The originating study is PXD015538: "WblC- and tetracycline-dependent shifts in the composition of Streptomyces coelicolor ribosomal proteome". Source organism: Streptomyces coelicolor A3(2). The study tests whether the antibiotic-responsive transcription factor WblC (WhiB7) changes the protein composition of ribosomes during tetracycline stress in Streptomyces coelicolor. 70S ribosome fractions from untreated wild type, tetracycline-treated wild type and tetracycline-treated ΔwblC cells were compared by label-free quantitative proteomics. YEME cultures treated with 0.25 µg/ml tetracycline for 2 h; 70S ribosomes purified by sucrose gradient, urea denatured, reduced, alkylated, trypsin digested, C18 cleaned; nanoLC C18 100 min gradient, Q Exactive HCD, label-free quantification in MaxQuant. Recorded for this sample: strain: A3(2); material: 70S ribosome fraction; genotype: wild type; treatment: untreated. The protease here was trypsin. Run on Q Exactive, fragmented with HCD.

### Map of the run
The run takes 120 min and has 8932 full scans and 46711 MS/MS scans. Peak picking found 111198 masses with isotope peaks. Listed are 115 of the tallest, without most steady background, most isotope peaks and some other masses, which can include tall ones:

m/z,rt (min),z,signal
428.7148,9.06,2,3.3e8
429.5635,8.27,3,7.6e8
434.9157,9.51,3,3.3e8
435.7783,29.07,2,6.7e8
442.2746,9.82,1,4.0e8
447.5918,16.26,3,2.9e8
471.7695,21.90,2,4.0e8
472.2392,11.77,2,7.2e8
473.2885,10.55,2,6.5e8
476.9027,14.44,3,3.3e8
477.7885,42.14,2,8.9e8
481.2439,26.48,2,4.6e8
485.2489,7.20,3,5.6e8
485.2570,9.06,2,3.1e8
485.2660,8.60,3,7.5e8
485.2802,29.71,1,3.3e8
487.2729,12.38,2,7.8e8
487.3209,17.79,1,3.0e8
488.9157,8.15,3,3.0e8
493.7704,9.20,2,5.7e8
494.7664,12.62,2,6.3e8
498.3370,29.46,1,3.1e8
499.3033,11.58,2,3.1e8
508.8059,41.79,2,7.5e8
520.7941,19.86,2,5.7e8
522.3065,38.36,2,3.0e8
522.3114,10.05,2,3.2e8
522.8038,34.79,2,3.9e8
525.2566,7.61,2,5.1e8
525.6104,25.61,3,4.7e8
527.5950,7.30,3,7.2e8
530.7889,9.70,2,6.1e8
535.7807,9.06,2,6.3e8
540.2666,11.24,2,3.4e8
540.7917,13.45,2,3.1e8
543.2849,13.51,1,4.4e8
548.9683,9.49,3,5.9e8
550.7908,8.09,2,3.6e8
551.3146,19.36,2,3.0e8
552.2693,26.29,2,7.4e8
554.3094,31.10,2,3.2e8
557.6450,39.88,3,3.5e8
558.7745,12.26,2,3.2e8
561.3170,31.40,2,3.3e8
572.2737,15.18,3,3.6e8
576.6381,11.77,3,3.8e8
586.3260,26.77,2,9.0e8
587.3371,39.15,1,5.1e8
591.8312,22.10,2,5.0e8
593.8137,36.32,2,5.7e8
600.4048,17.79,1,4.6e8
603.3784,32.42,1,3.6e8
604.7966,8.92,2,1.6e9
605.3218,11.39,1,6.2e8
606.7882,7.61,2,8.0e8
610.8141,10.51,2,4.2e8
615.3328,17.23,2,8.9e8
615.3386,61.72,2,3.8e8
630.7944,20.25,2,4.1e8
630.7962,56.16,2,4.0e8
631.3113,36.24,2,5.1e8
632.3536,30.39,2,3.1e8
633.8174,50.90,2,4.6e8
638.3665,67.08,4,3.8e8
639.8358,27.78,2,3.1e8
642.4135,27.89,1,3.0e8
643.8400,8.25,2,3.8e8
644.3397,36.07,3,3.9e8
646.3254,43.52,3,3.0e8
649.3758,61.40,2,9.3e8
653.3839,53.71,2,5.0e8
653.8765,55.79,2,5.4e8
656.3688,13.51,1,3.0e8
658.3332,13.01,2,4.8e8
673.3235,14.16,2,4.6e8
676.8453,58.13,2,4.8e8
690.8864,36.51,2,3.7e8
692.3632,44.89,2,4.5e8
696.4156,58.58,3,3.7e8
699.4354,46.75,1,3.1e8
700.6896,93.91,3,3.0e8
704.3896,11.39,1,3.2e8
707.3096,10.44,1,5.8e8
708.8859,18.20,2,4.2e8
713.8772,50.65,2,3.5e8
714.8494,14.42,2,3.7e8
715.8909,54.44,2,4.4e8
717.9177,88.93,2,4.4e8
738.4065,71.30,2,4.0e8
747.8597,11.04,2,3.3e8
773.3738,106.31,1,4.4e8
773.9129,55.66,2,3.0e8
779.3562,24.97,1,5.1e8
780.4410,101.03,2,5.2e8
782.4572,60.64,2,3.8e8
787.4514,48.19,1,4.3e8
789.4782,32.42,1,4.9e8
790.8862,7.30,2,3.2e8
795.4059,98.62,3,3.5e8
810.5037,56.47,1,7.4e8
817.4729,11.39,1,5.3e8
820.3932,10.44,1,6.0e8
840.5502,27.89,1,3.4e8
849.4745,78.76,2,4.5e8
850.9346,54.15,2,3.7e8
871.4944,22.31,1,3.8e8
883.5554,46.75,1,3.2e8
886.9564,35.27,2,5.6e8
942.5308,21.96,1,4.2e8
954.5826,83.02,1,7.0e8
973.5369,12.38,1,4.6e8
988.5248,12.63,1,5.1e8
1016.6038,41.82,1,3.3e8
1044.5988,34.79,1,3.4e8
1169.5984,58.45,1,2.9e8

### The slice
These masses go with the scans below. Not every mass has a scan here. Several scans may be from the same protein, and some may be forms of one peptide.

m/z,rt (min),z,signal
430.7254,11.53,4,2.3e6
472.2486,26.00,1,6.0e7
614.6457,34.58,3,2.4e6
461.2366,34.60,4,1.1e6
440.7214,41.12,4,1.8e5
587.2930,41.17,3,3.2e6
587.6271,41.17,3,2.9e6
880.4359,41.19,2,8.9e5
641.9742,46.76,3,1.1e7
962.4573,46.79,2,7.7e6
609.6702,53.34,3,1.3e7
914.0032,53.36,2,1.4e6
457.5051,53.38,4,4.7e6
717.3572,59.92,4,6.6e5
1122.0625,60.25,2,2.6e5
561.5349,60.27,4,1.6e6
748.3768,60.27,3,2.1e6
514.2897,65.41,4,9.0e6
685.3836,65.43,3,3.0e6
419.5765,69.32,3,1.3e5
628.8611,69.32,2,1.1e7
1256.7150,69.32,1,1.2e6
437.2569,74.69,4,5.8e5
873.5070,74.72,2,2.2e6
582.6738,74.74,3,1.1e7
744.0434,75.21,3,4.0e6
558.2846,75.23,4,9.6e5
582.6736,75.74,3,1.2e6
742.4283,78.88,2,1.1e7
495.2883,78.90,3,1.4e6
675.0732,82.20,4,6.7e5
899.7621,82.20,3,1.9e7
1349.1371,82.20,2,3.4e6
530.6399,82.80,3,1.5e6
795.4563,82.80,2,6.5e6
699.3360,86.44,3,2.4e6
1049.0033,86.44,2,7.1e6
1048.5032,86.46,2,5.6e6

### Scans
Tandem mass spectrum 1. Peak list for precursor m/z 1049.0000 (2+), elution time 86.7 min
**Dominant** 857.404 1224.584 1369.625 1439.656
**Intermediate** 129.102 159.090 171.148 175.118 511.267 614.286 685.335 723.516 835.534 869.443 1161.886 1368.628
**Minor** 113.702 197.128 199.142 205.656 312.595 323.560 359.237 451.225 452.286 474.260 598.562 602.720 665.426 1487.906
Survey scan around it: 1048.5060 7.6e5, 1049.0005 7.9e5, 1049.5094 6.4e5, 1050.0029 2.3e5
Plausible peptides:
* VVGSWQAGSPEEALAYFER as its M+1 isotope (95%)
Protein: DUF349 domain-containing protein (SCO1511, Q8CK26)
Peak labels: 175.118 = y1; 451.225 = y3; 614.286 = y4; 869.443 = y7; 1224.584 = y10; 1368.628 = y12; 1439.656 = y13; 199.142 = b2; 511.267 = b5-H2O; 171.148 = a2; 159.090 = imm W; 1369.625 = y12 iso1

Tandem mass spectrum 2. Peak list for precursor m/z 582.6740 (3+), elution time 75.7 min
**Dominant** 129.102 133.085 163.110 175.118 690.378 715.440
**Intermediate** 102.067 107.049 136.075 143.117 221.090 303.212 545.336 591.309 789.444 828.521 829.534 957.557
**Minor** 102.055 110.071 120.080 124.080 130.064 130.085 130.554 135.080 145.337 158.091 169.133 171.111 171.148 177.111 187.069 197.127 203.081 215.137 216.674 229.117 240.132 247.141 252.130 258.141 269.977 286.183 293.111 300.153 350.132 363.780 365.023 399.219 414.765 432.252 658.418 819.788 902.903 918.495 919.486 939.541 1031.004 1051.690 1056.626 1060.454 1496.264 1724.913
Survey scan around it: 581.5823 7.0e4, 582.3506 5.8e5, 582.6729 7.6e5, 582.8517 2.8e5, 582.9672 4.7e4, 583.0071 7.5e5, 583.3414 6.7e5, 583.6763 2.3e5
Plausible peptides:
* KYEGLVVEIGLLEKR (98%)
Protein: DUF349 domain-containing protein (SCO1511, Q8CK26)
Peak labels: 175.118 = y1; 303.212 = y2; 432.252 = y3; 545.336 = y4; 658.418 = y5; 715.440 = y6; 828.521 = y7; 414.765 = y7++; 957.557 = y8; 1056.626 = y9; 591.309 = b5; 690.378 = b6; 789.444 = b7; 918.495 = b8; 158.091 = y1-NH3; 286.183 = y2-NH3; 143.117 = internal GL-CO; 171.111 = internal GL; 187.069 = internal EG; 229.117 = internal VE; 240.132 = internal EK-H2O; 258.141 = internal EK; 293.111 = internal YE; 300.153 = internal EGL; 350.132 = internal YEG; 399.219 = internal EGLV; 102.055 = imm E; 136.075 = imm Y

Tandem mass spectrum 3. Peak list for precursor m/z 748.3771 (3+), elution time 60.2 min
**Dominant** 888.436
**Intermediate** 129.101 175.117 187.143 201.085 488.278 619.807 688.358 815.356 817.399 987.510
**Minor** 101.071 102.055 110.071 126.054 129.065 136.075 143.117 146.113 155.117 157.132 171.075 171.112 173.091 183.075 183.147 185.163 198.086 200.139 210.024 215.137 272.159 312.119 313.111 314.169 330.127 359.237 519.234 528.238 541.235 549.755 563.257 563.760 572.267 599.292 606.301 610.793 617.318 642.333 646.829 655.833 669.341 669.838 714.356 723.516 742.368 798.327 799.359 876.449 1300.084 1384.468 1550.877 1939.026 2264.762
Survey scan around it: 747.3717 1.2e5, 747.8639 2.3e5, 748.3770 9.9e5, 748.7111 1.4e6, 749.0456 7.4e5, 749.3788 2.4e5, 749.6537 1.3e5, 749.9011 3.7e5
Plausible peptides:
* QSDEARGAKEALVAEAEELAR (99%)
Protein: DUF349 domain-containing protein (SCO1511, Q8CK26)
Peak labels: 175.117 = y1; 359.237 = y3; 488.278 = y4; 617.318 = y5; 688.358 = y6; 817.399 = y7; 888.436 = y8; 987.510 = y9; 815.356 = b8; 572.267 = b11++; 198.086 = b2-H2O; 313.111 = b3-H2O; 798.327 = b8-NH3; 528.238 = b10-NH3++; 563.257 = b11-H2O++; 563.760 = b11-NH3++; 619.807 = b12-H2O++; 669.341 = b13-H2O++; 101.071 = a1; 742.368 = parent-H2O+++; 129.065 = internal GA; 143.117 = internal VA-CO; 171.112 = internal VA; 173.091 = internal EA-CO; 183.075 = internal EA-H2O; 200.139 = internal AK; 201.085 = internal EA; 312.119 = internal EAE-H2O; 314.169 = internal EAL; 330.127 = internal EAE; 102.055 = imm E

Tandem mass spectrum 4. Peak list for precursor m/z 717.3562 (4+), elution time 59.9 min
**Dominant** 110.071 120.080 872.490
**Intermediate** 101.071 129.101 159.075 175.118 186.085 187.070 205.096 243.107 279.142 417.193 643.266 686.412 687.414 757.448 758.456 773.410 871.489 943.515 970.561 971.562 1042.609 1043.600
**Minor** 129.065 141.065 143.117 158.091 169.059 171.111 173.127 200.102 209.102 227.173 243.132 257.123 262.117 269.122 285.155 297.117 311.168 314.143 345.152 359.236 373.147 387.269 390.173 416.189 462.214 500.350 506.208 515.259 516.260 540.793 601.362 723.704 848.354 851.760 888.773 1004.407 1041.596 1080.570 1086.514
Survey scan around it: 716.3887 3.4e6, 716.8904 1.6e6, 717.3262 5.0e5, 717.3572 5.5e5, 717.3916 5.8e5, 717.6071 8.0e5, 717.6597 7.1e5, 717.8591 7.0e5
Plausible peptides:
* DAQTAVDHLREQVDAHHAVGDLEALR (90%)
Protein: DUF349 domain-containing protein (SCO1511, Q8CK26)
Peak labels: 175.118 = y1; 359.236 = y3; 601.362 = y5; 773.410 = y7; 943.515 = y9; 1080.570 = y10; 540.793 = y10++; 187.070 = b2; 158.091 = y1-NH3; 169.059 = b2-H2O; 297.117 = b3-H2O; 159.075 = a2; 417.193 = internal AHHA; 101.071 = imm Q; 110.071 = imm H
Apparently also in the isolation window: FGGQAVNAGEILVR, 2+, precursor 715.89. Ions: 205.096 = b2; 262.117 = b3; 387.269 = y3; 390.173 = b4; 500.350 = y4; 686.412 = y6; 757.448 = y7; 871.489 = y8; 970.561 = y9; 1041.596 = y10

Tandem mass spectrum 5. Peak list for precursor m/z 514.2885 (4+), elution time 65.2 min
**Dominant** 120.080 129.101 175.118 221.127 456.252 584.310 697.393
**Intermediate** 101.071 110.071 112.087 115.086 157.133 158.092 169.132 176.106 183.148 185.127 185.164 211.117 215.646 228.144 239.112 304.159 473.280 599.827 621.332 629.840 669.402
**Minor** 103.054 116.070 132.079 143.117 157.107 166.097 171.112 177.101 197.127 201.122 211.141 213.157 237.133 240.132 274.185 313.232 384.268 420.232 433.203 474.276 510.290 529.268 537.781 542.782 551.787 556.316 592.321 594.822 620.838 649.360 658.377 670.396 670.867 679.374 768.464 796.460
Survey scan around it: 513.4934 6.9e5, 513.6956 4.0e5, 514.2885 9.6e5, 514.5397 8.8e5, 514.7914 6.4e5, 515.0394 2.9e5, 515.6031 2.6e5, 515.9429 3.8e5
Plausible peptides:
* ARLDQLVALVETRREER (99%)
Protein: DUF349 domain-containing protein (SCO1511, Q8CK26)
Peak labels: 175.118 = y1; 304.159 = y2; 433.203 = y3; 537.781 = y8++; 629.840 = y10++; 420.232 = y10+++; 679.374 = y11++; 228.144 = b2; 456.252 = b4; 584.310 = b5; 697.393 = b6; 796.460 = b7; 157.107 = y1-H2O; 158.092 = y1-NH3; 529.268 = y8-NH3++; 620.838 = y10-H2O++; 621.332 = y10-NH3++; 670.867 = y11-NH3++; 211.117 = b2-NH3; 313.232 = a3; 556.316 = a5; 669.402 = a6; 768.464 = a7; 143.117 = internal VA-CO; 157.133 = internal AL-CO; 171.112 = internal VA; 185.127 = internal AL; 185.164 = internal LV-CO; 213.157 = internal LV; 101.071 = imm Q; 112.087 = imm R-NH3

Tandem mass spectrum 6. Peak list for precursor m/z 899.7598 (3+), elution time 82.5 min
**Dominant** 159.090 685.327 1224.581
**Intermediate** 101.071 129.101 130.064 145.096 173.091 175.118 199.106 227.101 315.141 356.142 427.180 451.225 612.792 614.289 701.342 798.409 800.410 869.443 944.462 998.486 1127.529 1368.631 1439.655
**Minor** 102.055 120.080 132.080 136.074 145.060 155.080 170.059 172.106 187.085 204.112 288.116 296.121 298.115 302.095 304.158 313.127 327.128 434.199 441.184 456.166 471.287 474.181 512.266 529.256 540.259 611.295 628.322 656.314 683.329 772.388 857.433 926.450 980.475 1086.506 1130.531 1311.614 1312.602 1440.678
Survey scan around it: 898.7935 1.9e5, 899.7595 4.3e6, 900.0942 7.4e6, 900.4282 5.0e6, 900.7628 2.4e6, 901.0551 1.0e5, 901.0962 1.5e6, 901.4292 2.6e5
Plausible peptides:
* TADGEKVVGSWQAGSPEEALAYFER (99%)
Protein: DUF349 domain-containing protein (SCO1511, Q8CK26)
Peak labels: 175.118 = y1; 304.158 = y2; 451.225 = y3; 614.289 = y4; 685.327 = y5; 798.409 = y6; 869.443 = y7; 998.486 = y8; 1127.529 = y9; 1224.581 = y10; 612.792 = y10++; 1311.614 = y11; 656.314 = y11++; 1368.631 = y12; 1439.655 = y13; 173.091 = b2; 288.116 = b3; 474.181 = b5; 701.342 = b7; 800.410 = b8; 857.433 = b9; 944.462 = b10; 1130.531 = b11; 434.199 = y3-NH3; 980.475 = y8-H2O; 155.080 = b2-H2O; 327.128 = b4-H2O; 456.166 = b5-H2O; 683.329 = b7-H2O; 926.450 = b10-H2O; 1312.602 = b13-NH3; 145.096 = a2; 145.060 = internal GS; 199.106 = internal PE-CO; 227.101 = internal PE; 302.095 = internal DGE; 315.141 = internal WQ; 356.142 = internal PEE; 427.180 = internal PEEA; 540.259 = internal PEEAL; 611.295 = internal PEEALA; 101.071 = imm Q; 102.055 = imm E; 120.080 = imm F; 136.074 = imm Y; 159.090 = imm W

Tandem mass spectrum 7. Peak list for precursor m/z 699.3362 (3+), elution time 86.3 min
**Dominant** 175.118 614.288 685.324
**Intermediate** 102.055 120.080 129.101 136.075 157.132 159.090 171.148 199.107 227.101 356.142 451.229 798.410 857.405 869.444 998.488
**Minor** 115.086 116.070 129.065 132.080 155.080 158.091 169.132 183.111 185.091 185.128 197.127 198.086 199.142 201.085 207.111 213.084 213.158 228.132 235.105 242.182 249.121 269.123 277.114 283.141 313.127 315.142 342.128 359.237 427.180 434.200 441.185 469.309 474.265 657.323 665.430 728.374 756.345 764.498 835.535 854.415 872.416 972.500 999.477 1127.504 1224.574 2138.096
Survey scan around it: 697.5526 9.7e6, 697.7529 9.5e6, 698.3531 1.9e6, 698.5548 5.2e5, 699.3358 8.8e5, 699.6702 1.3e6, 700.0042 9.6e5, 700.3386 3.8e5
Relative to scan 6, the neutral mass is about 601.27 Da lighter. Shared peaks include that scan's y1, y3, y4, y5, y6, y7, y8 and y10. Shifted by that mass: scan 6's b8 to 199.142 (b2 here).
Plausible peptides:
* VVGSWQAGSPEEALAYFER (99%)
Protein: DUF349 domain-containing protein (SCO1511, Q8CK26)
Peak labels: 175.118 = y1; 451.229 = y3; 614.288 = y4; 685.324 = y5; 798.410 = y6; 869.444 = y7; 998.488 = y8; 1224.574 = y10; 199.142 = b2; 657.323 = b6; 728.374 = b7; 872.416 = b9; 158.091 = y1-NH3; 434.200 = y3-NH3; 854.415 = b9-H2O; 171.148 = a2; 129.065 = internal AG; 157.132 = internal AL-CO; 185.091 = internal SP; 185.128 = internal AL; 199.107 = internal PE-CO; 201.085 = internal EA; 207.111 = internal AY-CO; 227.101 = internal PE; 235.105 = internal AY; 249.121 = internal FE-CO; 277.114 = internal FE; 315.142 = internal WQ; 356.142 = internal PEE; 427.180 = internal PEEA; 102.055 = imm E; 120.080 = imm F; 136.075 = imm Y; 159.090 = imm W

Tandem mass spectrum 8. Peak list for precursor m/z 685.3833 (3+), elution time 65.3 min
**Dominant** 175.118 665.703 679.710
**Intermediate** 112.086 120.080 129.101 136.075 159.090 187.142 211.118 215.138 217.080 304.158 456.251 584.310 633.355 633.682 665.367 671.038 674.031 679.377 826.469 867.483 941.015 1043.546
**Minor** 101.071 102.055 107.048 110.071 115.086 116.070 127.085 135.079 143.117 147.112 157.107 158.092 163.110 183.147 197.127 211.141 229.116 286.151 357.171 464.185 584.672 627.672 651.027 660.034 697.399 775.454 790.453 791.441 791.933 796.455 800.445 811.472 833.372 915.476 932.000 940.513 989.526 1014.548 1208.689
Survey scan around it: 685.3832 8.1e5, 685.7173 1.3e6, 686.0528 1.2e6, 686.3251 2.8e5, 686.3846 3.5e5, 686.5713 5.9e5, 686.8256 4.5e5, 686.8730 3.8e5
The same neutral mass as scan 5, in a different charge state and at about the same time. The peaks in common include scan 5's b4, b5, b6, b7, y1, y2 and y11++.
Plausible peptides:
* ARLDQLVALVETRREER (99%)
Protein: DUF349 domain-containing protein (SCO1511, Q8CK26)
Peak labels: 175.118 = y1; 304.158 = y2; 679.377 = y11++; 456.251 = b4; 584.310 = b5; 697.399 = b6; 796.455 = b7; 1208.689 = b11; 811.472 = b14++; 940.513 = b16++; 157.107 = y1-H2O; 158.092 = y1-NH3; 286.151 = y2-H2O; 211.118 = b2-NH3; 867.483 = b15-NH3++; 932.000 = b16-NH3++; 679.710 = parent-NH3+++; 357.171 = internal LDQ; 101.071 = imm Q; 102.055 = imm E; 112.086 = imm R-NH3; 941.015 = b16++ iso1

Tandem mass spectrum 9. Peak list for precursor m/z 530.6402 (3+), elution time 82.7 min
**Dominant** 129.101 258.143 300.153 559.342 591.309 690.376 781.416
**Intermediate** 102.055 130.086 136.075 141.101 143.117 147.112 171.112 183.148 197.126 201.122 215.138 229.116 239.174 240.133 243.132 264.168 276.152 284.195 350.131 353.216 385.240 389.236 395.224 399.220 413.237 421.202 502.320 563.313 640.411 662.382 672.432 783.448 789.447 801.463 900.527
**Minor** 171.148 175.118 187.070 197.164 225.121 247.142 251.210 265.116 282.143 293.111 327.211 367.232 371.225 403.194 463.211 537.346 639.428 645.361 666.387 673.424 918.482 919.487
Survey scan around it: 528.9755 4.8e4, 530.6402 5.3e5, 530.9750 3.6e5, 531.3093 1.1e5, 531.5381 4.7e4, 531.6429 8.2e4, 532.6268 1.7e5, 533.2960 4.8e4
Relative to scan 2, this peptide measures about 156.10 Da lighter. The peaks in common include that scan's b5, b6, b7 and b8. Shifted by that mass: that scan's y2 to 147.112 (y1 here), y3 to 276.152 (y2 here), y4 to 389.236 (y3 here), y5 to 502.320 (y4 here), y6 to 559.342 (y5 here).
Plausible peptides:
* KYEGLVVEIGLLEK (99%)
Protein: DUF349 domain-containing protein (SCO1511, Q8CK26)
Peak labels: 147.112 = y1; 276.152 = y2; 389.236 = y3; 502.320 = y4; 559.342 = y5; 672.432 = y6; 801.463 = y7; 900.527 = y8; 421.202 = b3; 591.309 = b5; 690.376 = b6; 789.447 = b7; 395.224 = b7++; 918.482 = b8; 129.101 = y1-H2O; 130.086 = y1-NH3; 258.143 = y2-H2O; 371.225 = y3-H2O; 783.448 = y7-H2O; 403.194 = b3-H2O; 264.168 = a2; 563.313 = a5; 662.382 = a6; 143.117 = internal GL-CO; 171.112 = internal GL; 187.070 = internal EG; 201.122 = internal VE-CO; 215.138 = internal EI-CO; 225.121 = internal EI-H2O; 229.116 = internal VE; 243.132 = internal EI; 265.116 = internal YE-CO; 282.143 = internal EGL-H2O; 284.195 = internal IGL; 293.111 = internal YE; 300.153 = internal EGL; 350.131 = internal YEG; 399.220 = internal EGLV; 413.237 = internal EIGL; 463.211 = internal YEGL; 102.055 = imm E; 136.075 = imm Y

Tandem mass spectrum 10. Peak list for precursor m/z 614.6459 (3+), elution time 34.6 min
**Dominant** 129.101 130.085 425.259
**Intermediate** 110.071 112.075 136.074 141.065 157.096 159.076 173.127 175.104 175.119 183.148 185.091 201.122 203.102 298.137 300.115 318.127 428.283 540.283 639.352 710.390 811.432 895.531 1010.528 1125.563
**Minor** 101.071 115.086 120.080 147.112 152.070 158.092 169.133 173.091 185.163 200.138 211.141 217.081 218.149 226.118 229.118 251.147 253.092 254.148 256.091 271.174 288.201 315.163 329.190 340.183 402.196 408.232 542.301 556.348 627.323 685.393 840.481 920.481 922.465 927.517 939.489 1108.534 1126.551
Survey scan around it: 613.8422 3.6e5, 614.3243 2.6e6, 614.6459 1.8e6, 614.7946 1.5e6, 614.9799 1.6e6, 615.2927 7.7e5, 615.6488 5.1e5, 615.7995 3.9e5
Plausible peptides:
* TTDLSAKDAQTAVDHLR (99%)
Protein: DUF349 domain-containing protein (SCO1511, Q8CK26)
Peak labels: 175.119 = y1; 288.201 = y2; 425.259 = y3; 540.283 = y4; 639.352 = y5; 710.390 = y6; 811.432 = y7; 939.489 = y8; 1010.528 = y9; 1125.563 = y10; 627.323 = y11++; 203.102 = b2; 318.127 = b3; 158.092 = y1-NH3; 271.174 = y2-NH3; 408.232 = y3-NH3; 922.465 = y8-NH3; 1108.534 = y10-NH3; 185.091 = b2-H2O; 300.115 = b3-H2O; 175.104 = a2; 315.163 = internal AKD; 402.196 = internal SAKD; 101.071 = imm Q; 110.071 = imm H

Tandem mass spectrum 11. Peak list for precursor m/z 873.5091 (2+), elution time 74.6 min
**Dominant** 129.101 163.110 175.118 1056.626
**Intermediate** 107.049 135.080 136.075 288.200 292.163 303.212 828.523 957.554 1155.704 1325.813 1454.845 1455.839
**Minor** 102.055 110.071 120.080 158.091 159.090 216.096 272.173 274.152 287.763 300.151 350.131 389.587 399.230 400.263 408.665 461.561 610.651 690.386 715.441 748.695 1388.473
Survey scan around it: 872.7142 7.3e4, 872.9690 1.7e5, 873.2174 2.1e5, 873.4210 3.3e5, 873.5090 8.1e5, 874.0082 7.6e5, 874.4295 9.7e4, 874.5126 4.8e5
The same neutral mass as scan 2, at another charge. Recurring here: that scan's y1, y2, y6, y7, y8 and y9.
Plausible peptides:
* KYEGLVVEIGLLEKR (99%)
Protein: DUF349 domain-containing protein (SCO1511, Q8CK26)
Peak labels: 175.118 = y1; 303.212 = y2; 715.441 = y6; 828.523 = y7; 957.554 = y8; 1056.626 = y9; 1155.704 = y10; 1325.813 = y12; 1454.845 = y13; 292.163 = b2; 158.091 = y1-NH3; 274.152 = b2-H2O; 300.151 = internal EGL; 350.131 = internal YEG; 102.055 = imm E; 136.075 = imm Y; 1455.839 = y13 iso1

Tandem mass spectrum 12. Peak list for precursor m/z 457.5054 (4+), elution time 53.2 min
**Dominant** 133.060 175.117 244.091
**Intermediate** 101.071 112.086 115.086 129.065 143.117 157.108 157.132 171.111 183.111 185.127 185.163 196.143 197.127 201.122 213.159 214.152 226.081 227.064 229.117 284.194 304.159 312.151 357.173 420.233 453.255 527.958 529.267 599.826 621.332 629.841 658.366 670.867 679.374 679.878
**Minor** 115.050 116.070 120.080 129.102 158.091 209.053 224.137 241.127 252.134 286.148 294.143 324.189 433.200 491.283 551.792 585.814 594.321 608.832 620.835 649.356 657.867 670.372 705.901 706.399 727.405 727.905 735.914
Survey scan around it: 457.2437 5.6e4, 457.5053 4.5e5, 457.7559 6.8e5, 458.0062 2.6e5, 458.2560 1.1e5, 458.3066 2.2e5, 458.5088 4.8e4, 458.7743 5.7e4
Against scan 5, this peptide measures about 227.13 Da lighter. The peaks in common include scan 5's y1, y2, y3, y10++, y10+++ and y11++. Moved by the same mass: that scan's b4 to 229.117 (b2 here), b5 to 357.173 (b3 here).
Plausible peptides:
* LDQLVALVETRREER (99%)
Protein: DUF349 domain-containing protein (SCO1511, Q8CK26)
Peak labels: 175.117 = y1; 304.159 = y2; 433.200 = y3; 594.321 = y9++; 629.841 = y10++; 420.233 = y10+++; 679.374 = y11++; 453.255 = y11+++; 735.914 = y12++; 229.117 = b2; 357.173 = b3; 157.108 = y1-H2O; 158.091 = y1-NH3; 286.148 = y2-H2O; 529.267 = y8-NH3++; 585.814 = y9-NH3++; 620.835 = y10-H2O++; 621.332 = y10-NH3++; 670.372 = y11-H2O++; 670.867 = y11-NH3++; 727.405 = y12-NH3++; 201.122 = a2; 284.194 = internal LVA; 101.071 = imm Q; 112.086 = imm R-NH3; 679.878 = y11++ iso1; 727.905 = y12-NH3++ iso1

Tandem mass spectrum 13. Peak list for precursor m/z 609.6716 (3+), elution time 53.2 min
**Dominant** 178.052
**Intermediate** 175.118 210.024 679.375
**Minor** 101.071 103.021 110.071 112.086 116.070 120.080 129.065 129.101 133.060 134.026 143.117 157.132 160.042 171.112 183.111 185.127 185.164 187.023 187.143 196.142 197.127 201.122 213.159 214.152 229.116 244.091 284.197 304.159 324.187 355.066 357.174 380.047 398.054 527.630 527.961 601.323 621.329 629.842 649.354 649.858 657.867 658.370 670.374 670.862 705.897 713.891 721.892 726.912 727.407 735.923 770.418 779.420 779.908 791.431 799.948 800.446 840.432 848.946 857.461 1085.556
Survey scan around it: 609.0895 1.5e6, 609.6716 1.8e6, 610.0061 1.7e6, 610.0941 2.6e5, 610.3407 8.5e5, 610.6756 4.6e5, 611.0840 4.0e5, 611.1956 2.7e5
Same neutral mass as scan 12, at another charge and at about the same time. Shared peaks include scan 12's b2, b3, y1, y2, y10++, y11++ and y12++.
Plausible peptides:
* LDQLVALVETRREER (99%)
Protein: DUF349 domain-containing protein (SCO1511, Q8CK26)
Peak labels: 175.118 = y1; 304.159 = y2; 629.842 = y10++; 679.375 = y11++; 735.923 = y12++; 799.948 = y13++; 857.461 = y14++; 229.116 = b2; 357.174 = b3; 621.329 = y10-NH3++; 670.374 = y11-H2O++; 670.862 = y11-NH3++; 726.912 = y12-H2O++; 727.407 = y12-NH3++; 791.431 = y13-NH3++; 848.946 = y14-NH3++; 201.122 = a2; 284.197 = internal LVA; 101.071 = imm Q; 112.086 = imm R-NH3; 800.446 = y13++ iso1

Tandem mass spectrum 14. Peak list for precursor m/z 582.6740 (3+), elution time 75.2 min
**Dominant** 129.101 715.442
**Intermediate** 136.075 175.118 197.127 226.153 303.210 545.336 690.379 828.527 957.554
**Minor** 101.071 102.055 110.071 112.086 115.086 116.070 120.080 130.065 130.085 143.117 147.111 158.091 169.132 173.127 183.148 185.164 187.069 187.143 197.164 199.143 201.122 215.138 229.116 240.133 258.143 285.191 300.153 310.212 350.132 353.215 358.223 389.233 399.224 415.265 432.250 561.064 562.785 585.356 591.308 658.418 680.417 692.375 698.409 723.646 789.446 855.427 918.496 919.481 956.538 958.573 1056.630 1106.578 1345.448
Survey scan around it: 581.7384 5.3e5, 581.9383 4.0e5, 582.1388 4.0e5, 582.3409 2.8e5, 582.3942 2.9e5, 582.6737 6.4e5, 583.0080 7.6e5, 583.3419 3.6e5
Same precursor as scan 2. Shared peaks include scan 2's y2, y3, y4, y5, y6, y7, y8 and y9.
Plausible peptides:
* KYEGLVVEIGLLEKR (98%)
Protein: DUF349 domain-containing protein (SCO1511, Q8CK26)
Peak labels: 175.118 = y1; 303.210 = y2; 432.250 = y3; 545.336 = y4; 658.418 = y5; 715.442 = y6; 358.223 = y6++; 828.527 = y7; 957.554 = y8; 1056.630 = y9; 591.308 = b5; 690.379 = b6; 789.446 = b7; 918.496 = b8; 158.091 = y1-NH3; 698.409 = y6-NH3; 187.069 = internal EG; 199.143 = internal VV; 201.122 = internal VE-CO; 229.116 = internal VE; 240.133 = internal EK-H2O; 258.143 = internal EK; 300.153 = internal EGL; 350.132 = internal YEG; 102.055 = imm E; 112.086 = imm R-NH3; 136.075 = imm Y

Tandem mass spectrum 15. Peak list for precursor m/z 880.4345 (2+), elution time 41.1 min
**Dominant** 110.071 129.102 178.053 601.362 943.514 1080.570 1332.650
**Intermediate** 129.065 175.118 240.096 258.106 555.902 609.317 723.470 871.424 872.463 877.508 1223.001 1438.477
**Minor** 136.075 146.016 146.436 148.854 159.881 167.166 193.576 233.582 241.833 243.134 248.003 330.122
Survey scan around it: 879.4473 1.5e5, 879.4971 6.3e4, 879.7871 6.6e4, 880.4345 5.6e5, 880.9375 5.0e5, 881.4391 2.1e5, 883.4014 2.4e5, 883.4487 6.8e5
Against scan 4, the neutral mass is about 1106.54 Da lighter. Shared peaks include that scan's y1, y5, y9 and y10.
Plausible peptides:
* EQVDAHHAVGDLEALR (90%)
Protein: DUF349 domain-containing protein (SCO1511, Q8CK26)
Peak labels: 175.118 = y1; 601.362 = y5; 943.514 = y9; 1080.570 = y10; 609.317 = y11++; 258.106 = b2; 240.096 = b2-H2O; 871.424 = parent-H2O++; 243.134 = internal LE; 110.071 = imm H

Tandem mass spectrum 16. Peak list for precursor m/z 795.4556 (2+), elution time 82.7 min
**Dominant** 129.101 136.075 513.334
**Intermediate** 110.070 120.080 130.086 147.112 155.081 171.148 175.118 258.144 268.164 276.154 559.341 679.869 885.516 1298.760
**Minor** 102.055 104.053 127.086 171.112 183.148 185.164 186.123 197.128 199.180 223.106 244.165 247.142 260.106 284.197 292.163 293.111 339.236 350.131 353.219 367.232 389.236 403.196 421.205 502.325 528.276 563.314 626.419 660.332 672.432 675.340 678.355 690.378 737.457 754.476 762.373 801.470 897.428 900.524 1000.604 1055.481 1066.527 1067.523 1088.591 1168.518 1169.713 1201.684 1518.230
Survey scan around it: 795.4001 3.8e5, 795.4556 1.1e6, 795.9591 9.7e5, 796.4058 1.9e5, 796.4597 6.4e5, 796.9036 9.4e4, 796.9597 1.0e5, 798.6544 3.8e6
The same neutral mass as scan 9, at another charge and at about the same time. Recurring here: scan 9's y1, y2, y3, y4, y5, y6, y7 and y8.
Plausible peptides:
* KYEGLVVEIGLLEK (99%)
Protein: DUF349 domain-containing protein (SCO1511, Q8CK26)
Peak labels: 147.112 = y1; 276.154 = y2; 389.236 = y3; 502.325 = y4; 559.341 = y5; 672.432 = y6; 801.470 = y7; 900.524 = y8; 1169.713 = y11; 1298.760 = y12; 292.163 = b2; 421.205 = b3; 690.378 = b6; 1088.591 = b10; 1201.684 = b11; 129.101 = y1-H2O; 130.086 = y1-NH3; 258.144 = y2-H2O; 403.196 = b3-H2O; 284.197 = internal IGL; 350.131 = internal YEG; 102.055 = imm E; 136.075 = imm Y

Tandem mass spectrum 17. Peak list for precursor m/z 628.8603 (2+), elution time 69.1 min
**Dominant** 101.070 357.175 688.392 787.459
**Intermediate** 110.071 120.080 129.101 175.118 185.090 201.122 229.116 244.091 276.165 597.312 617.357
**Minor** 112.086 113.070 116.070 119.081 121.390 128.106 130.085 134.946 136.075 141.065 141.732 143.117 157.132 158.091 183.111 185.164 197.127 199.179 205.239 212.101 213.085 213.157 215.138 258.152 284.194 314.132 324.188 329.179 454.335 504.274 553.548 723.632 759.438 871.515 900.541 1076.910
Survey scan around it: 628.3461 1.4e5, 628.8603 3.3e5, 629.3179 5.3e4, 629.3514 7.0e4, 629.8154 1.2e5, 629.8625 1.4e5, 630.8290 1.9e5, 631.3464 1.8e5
Against scan 12, the neutral mass is about 570.29 Da lighter. Recurring here: that scan's b2, b3 and y1.
Plausible peptides:
* LDQLVALVETR (99%)
Protein: DUF349 domain-containing protein (SCO1511, Q8CK26)
Peak labels: 175.118 = y1; 276.165 = y2; 504.274 = y4; 617.357 = y5; 688.392 = y6; 787.459 = y7; 900.541 = y8; 229.116 = b2; 357.175 = b3; 158.091 = y1-NH3; 258.152 = y2-H2O; 201.122 = a2; 329.179 = a3; 185.164 = internal LV-CO; 213.157 = internal LV; 244.091 = internal DQ; 284.194 = internal LVA; 101.070 = imm Q; 112.086 = imm R-NH3

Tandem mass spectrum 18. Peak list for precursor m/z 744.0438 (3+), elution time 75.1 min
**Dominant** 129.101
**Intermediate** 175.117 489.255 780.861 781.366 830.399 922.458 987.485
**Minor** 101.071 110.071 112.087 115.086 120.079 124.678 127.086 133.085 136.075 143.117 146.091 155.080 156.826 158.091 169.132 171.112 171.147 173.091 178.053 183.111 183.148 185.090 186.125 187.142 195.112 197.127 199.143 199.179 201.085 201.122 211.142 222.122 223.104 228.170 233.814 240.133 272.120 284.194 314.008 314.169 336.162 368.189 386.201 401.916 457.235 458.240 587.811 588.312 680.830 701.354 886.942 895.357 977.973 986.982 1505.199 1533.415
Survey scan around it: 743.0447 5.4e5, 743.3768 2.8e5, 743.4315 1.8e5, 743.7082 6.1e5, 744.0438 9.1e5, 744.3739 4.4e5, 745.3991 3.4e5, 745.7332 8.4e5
Plausible peptides:
* GAKEALVAEAEELARSDQWR as its M+1 isotope (90%)
Protein: DUF349 domain-containing protein (SCO1511, Q8CK26)
Peak labels: 175.117 = y1; 489.255 = y3; 680.830 = y11++; 780.861 = y13++; 830.399 = y14++; 886.942 = y15++; 922.458 = y16++; 986.982 = y17++; 386.201 = b4; 457.235 = b5; 158.091 = y1-NH3; 977.973 = y17-H2O++; 240.133 = b3-NH3; 120.079 = b3-H2O++; 368.189 = b4-H2O; 185.090 = b4-NH3++; 101.071 = a2; 272.120 = internal AEA; 284.194 = internal ALV; 314.169 = internal EAL; 112.087 = imm R-NH3; 781.366 = y13++ iso1; 987.485 = y17++ iso1

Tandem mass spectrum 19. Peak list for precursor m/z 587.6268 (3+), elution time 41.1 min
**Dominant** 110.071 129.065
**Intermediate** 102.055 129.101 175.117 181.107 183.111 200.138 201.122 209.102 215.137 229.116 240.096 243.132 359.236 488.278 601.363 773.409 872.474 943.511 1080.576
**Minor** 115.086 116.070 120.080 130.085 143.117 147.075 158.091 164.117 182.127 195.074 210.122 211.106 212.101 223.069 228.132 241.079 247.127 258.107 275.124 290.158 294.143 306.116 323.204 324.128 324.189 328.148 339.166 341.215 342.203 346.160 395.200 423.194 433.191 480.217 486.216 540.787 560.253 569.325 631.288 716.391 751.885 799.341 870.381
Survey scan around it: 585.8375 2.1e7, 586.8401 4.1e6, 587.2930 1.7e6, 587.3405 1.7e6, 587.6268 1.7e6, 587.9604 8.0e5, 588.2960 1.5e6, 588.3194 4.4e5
Plausible peptides:
* EQVDAHHAVGDLEALR as its M+1 isotope (99%)
Protein: DUF349 domain-containing protein (SCO1511, Q8CK26)
Peak labels: 175.117 = y1; 359.236 = y3; 488.278 = y4; 601.363 = y5; 716.391 = y6; 773.409 = y7; 872.474 = y8; 943.511 = y9; 1080.576 = y10; 540.787 = y10++; 751.885 = y14++; 258.107 = b2; 158.091 = y1-NH3; 240.096 = b2-H2O; 241.079 = b2-NH3; 339.166 = b3-H2O; 799.341 = b7-H2O; 870.381 = b8-H2O; 102.055 = a1; 181.107 = internal AH-CO; 200.138 = internal QV-CO; 201.122 = internal DL-CO; 209.102 = internal AH; 215.137 = internal LE-CO; 228.132 = internal QV; 229.116 = internal DL; 243.132 = internal LE; 247.127 = internal HH-CO; 275.124 = internal HH; 324.128 = internal DAH; 346.160 = internal AHH; 423.194 = internal VDAH; 110.071 = imm H

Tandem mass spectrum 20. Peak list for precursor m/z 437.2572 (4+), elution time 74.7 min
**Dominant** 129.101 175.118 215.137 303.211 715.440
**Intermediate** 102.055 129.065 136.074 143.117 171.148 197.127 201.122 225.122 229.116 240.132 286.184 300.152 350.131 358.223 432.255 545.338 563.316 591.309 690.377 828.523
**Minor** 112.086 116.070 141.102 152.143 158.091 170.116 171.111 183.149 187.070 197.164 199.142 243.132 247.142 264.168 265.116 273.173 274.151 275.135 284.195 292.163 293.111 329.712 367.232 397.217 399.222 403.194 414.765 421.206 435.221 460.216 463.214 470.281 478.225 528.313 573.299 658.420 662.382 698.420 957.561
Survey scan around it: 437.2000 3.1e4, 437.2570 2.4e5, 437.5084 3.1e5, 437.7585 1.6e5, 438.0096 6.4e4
The same neutral mass as scan 2, in a different charge state. The peaks in common include that scan's y2, y3, y4, y5, y6, y7, y7++ and y8.
Plausible peptides:
* KYEGLVVEIGLLEKR (99%)
Protein: DUF349 domain-containing protein (SCO1511, Q8CK26)
Peak labels: 175.118 = y1; 303.211 = y2; 432.255 = y3; 545.338 = y4; 273.173 = y4++; 658.420 = y5; 329.712 = y5++; 715.440 = y6; 358.223 = y6++; 828.523 = y7; 414.765 = y7++; 957.561 = y8; 292.163 = b2; 421.206 = b3; 478.225 = b4; 591.309 = b5; 690.377 = b6; 158.091 = y1-NH3; 286.184 = y2-NH3; 528.313 = y4-NH3; 698.420 = y6-NH3; 470.281 = y8-H2O++; 274.151 = b2-H2O; 275.135 = b2-NH3; 403.194 = b3-H2O; 460.216 = b4-H2O; 573.299 = b5-H2O; 264.168 = a2; 563.316 = a5; 662.382 = a6; 143.117 = internal GL-CO; 171.111 = internal GL; 171.148 = internal VV-CO; 187.070 = internal EG; 199.142 = internal VV; 201.122 = internal VE-CO; 215.137 = internal EI-CO; 225.122 = internal EI-H2O; 229.116 = internal VE; 243.132 = internal EI; 265.116 = internal YE-CO; 284.195 = internal IGL; 293.111 = internal YE; 300.152 = internal EGL; 350.131 = internal YEG; 399.222 = internal EGLV; 463.214 = internal YEGL; 102.055 = imm E; 112.086 = imm R-NH3; 136.074 = imm Y

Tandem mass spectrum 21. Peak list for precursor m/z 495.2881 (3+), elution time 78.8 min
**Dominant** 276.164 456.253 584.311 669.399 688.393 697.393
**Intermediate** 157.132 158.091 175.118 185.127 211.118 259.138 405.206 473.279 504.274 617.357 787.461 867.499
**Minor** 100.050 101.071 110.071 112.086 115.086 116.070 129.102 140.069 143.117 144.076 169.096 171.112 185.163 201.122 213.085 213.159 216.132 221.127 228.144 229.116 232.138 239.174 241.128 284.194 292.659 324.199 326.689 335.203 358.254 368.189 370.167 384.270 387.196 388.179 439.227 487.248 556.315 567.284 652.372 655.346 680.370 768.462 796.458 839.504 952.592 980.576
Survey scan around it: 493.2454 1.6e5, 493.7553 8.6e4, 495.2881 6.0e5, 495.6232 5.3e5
Relative to scan 17, this peptide measures about 227.14 Da heavier. Shared peaks include scan 17's y1, y2, y4, y5, y6 and y7. Shifted by that mass: that scan's b2 to 456.253 (b4 here), b3 to 584.311 (b5 here).
Plausible peptides:
* ARLDQLVALVETR (99%)
Protein: DUF349 domain-containing protein (SCO1511, Q8CK26)
Peak labels: 175.118 = y1; 276.164 = y2; 405.206 = y3; 504.274 = y4; 617.357 = y5; 688.393 = y6; 787.461 = y7; 228.144 = b2; 456.253 = b4; 584.311 = b5; 292.659 = b5++; 697.393 = b6; 796.458 = b7; 867.499 = b8; 980.576 = b9; 158.091 = y1-NH3; 259.138 = y2-NH3; 387.196 = y3-H2O; 388.179 = y3-NH3; 487.248 = y4-NH3; 211.118 = b2-NH3; 324.199 = b3-NH3; 439.227 = b4-NH3; 567.284 = b5-NH3; 680.370 = b6-NH3; 556.315 = a5; 669.399 = a6; 768.462 = a7; 839.504 = a8; 952.592 = a9; 143.117 = internal VA-CO; 157.132 = internal AL-CO; 171.112 = internal VA; 185.127 = internal AL; 185.163 = internal LV-CO; 201.122 = internal LD-CO; 213.159 = internal LV; 229.116 = internal LD; 284.194 = internal LVA; 101.071 = imm Q; 112.086 = imm R-NH3

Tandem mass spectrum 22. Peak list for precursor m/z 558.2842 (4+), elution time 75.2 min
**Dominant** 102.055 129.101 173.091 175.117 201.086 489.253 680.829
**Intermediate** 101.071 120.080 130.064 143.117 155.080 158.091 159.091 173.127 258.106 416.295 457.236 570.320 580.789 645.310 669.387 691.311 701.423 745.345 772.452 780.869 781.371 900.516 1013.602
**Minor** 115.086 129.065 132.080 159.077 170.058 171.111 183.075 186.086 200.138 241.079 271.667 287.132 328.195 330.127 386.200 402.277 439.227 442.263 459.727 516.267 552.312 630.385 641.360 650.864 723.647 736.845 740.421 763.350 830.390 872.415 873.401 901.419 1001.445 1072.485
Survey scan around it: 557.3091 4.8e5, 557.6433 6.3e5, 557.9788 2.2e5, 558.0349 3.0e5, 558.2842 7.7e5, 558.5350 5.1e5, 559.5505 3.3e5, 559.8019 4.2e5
Plausible peptides:
* GAKEALVAEAEELARSDQWR as its M+1 isotope (99%)
Protein: DUF349 domain-containing protein (SCO1511, Q8CK26)
Peak labels: 175.117 = y1; 489.253 = y3; 691.311 = y5; 459.727 = y7++; 516.267 = y8++; 580.789 = y9++; 645.310 = y10++; 680.829 = y11++; 745.345 = y12++; 780.869 = y13++; 129.065 = b2; 386.200 = b4; 457.236 = b5; 570.320 = b6; 669.387 = b7; 740.421 = b8; 158.091 = y1-NH3; 830.390 = y6-NH3; 901.419 = y7-NH3; 120.080 = b3-H2O++; 439.227 = b5-H2O; 552.312 = b6-H2O; 101.071 = a2; 143.117 = internal VA-CO; 171.111 = internal VA; 173.091 = internal EA-CO; 183.075 = internal EA-H2O; 200.138 = internal AK; 201.086 = internal EA; 330.127 = internal EAE; 442.263 = internal KEAL; 102.055 = imm E; 159.091 = imm W; 781.371 = y13++ iso1

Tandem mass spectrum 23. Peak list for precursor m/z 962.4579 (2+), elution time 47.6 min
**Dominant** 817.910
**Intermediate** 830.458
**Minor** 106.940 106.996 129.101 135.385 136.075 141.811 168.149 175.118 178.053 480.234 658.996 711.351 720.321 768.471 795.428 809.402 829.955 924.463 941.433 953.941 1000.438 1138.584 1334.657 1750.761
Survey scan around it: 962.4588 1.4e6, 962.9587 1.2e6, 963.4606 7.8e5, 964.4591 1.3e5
Plausible peptides:
* SSDPWGRVDETGTVYVR (90%)
Protein: DUF349 domain-containing protein (SCO1511, Q8CK26)
Peak labels: 175.118 = y1; 795.428 = y7; 924.463 = y8; 817.910 = y14++; 1000.438 = b9; 1334.657 = y12-NH3; 809.402 = y14-NH3++; 953.941 = parent-NH3++; 711.351 = internal PWGRVD; 136.075 = imm Y

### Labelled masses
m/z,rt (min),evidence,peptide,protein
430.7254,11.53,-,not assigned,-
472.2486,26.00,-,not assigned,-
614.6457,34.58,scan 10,TTDLSAKDAQTAVDHLR,DUF349 domain-containing protein (Q8CK26)
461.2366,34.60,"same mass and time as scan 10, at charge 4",TTDLSAKDAQTAVDHLR,DUF349 domain-containing protein (Q8CK26)
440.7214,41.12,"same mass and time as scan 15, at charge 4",EQVDAHHAVGDLEALR,DUF349 domain-containing protein (Q8CK26)
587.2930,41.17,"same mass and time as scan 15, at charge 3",EQVDAHHAVGDLEALR,DUF349 domain-containing protein (Q8CK26)
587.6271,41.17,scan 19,EQVDAHHAVGDLEALR as its M+1 isotope,DUF349 domain-containing protein (Q8CK26)
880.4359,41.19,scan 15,EQVDAHHAVGDLEALR,DUF349 domain-containing protein (Q8CK26)
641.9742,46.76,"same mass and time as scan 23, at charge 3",SSDPWGRVDETGTVYVR,DUF349 domain-containing protein (Q8CK26)
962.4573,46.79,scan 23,SSDPWGRVDETGTVYVR,DUF349 domain-containing protein (Q8CK26)
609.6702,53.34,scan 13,LDQLVALVETRREER,DUF349 domain-containing protein (Q8CK26)
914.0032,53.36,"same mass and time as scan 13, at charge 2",LDQLVALVETRREER,DUF349 domain-containing protein (Q8CK26)
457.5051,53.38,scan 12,LDQLVALVETRREER,DUF349 domain-containing protein (Q8CK26)
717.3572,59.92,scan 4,DAQTAVDHLREQVDAHHAVGDLEALR,DUF349 domain-containing protein (Q8CK26)
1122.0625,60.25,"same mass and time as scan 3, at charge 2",QSDEARGAKEALVAEAEELAR,DUF349 domain-containing protein (Q8CK26)
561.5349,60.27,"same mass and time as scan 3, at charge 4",QSDEARGAKEALVAEAEELAR,DUF349 domain-containing protein (Q8CK26)
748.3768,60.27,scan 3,QSDEARGAKEALVAEAEELAR,DUF349 domain-containing protein (Q8CK26)
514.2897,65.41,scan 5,ARLDQLVALVETRREER,DUF349 domain-containing protein (Q8CK26)
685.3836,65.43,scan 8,ARLDQLVALVETRREER,DUF349 domain-containing protein (Q8CK26)
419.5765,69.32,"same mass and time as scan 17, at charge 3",LDQLVALVETR,DUF349 domain-containing protein (Q8CK26)
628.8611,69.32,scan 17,LDQLVALVETR,DUF349 domain-containing protein (Q8CK26)
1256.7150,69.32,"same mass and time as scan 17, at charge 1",LDQLVALVETR,DUF349 domain-containing protein (Q8CK26)
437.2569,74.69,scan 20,KYEGLVVEIGLLEKR,DUF349 domain-containing protein (Q8CK26)
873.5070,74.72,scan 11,KYEGLVVEIGLLEKR,DUF349 domain-containing protein (Q8CK26)
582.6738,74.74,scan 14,KYEGLVVEIGLLEKR,DUF349 domain-containing protein (Q8CK26)
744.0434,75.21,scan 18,GAKEALVAEAEELARSDQWR as its M+1 isotope,DUF349 domain-containing protein (Q8CK26)
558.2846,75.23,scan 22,GAKEALVAEAEELARSDQWR as its M+1 isotope,DUF349 domain-containing protein (Q8CK26)
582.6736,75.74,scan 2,KYEGLVVEIGLLEKR,DUF349 domain-containing protein (Q8CK26)
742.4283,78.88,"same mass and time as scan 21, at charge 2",ARLDQLVALVETR,DUF349 domain-containing protein (Q8CK26)
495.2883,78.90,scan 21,ARLDQLVALVETR,DUF349 domain-containing protein (Q8CK26)
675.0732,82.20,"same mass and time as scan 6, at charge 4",TADGEKVVGSWQAGSPEEALAYFER,DUF349 domain-containing protein (Q8CK26)
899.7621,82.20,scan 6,TADGEKVVGSWQAGSPEEALAYFER,DUF349 domain-containing protein (Q8CK26)
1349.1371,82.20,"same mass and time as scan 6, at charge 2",TADGEKVVGSWQAGSPEEALAYFER,DUF349 domain-containing protein (Q8CK26)
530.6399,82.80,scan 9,KYEGLVVEIGLLEK,DUF349 domain-containing protein (Q8CK26)
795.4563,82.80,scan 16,KYEGLVVEIGLLEK,DUF349 domain-containing protein (Q8CK26)
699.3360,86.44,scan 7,VVGSWQAGSPEEALAYFER,DUF349 domain-containing protein (Q8CK26)
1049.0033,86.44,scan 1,VVGSWQAGSPEEALAYFER as its M+1 isotope,DUF349 domain-containing protein (Q8CK26)
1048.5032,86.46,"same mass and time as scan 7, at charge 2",VVGSWQAGSPEEALAYFER,DUF349 domain-containing protein (Q8CK26)

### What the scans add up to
- Scans 1, 2, 3, 4, 5, 6, 7, 8, 9, 10, 11, 12, 13, 14, 15, 16, 17, 18, 19, 20, 21, 22 and 23: 14 peptides of DUF349 domain-containing protein (SCO1511, Q8CK26). These scans cover residues 2-58, 61-110 and 117-142 of its 355 residues.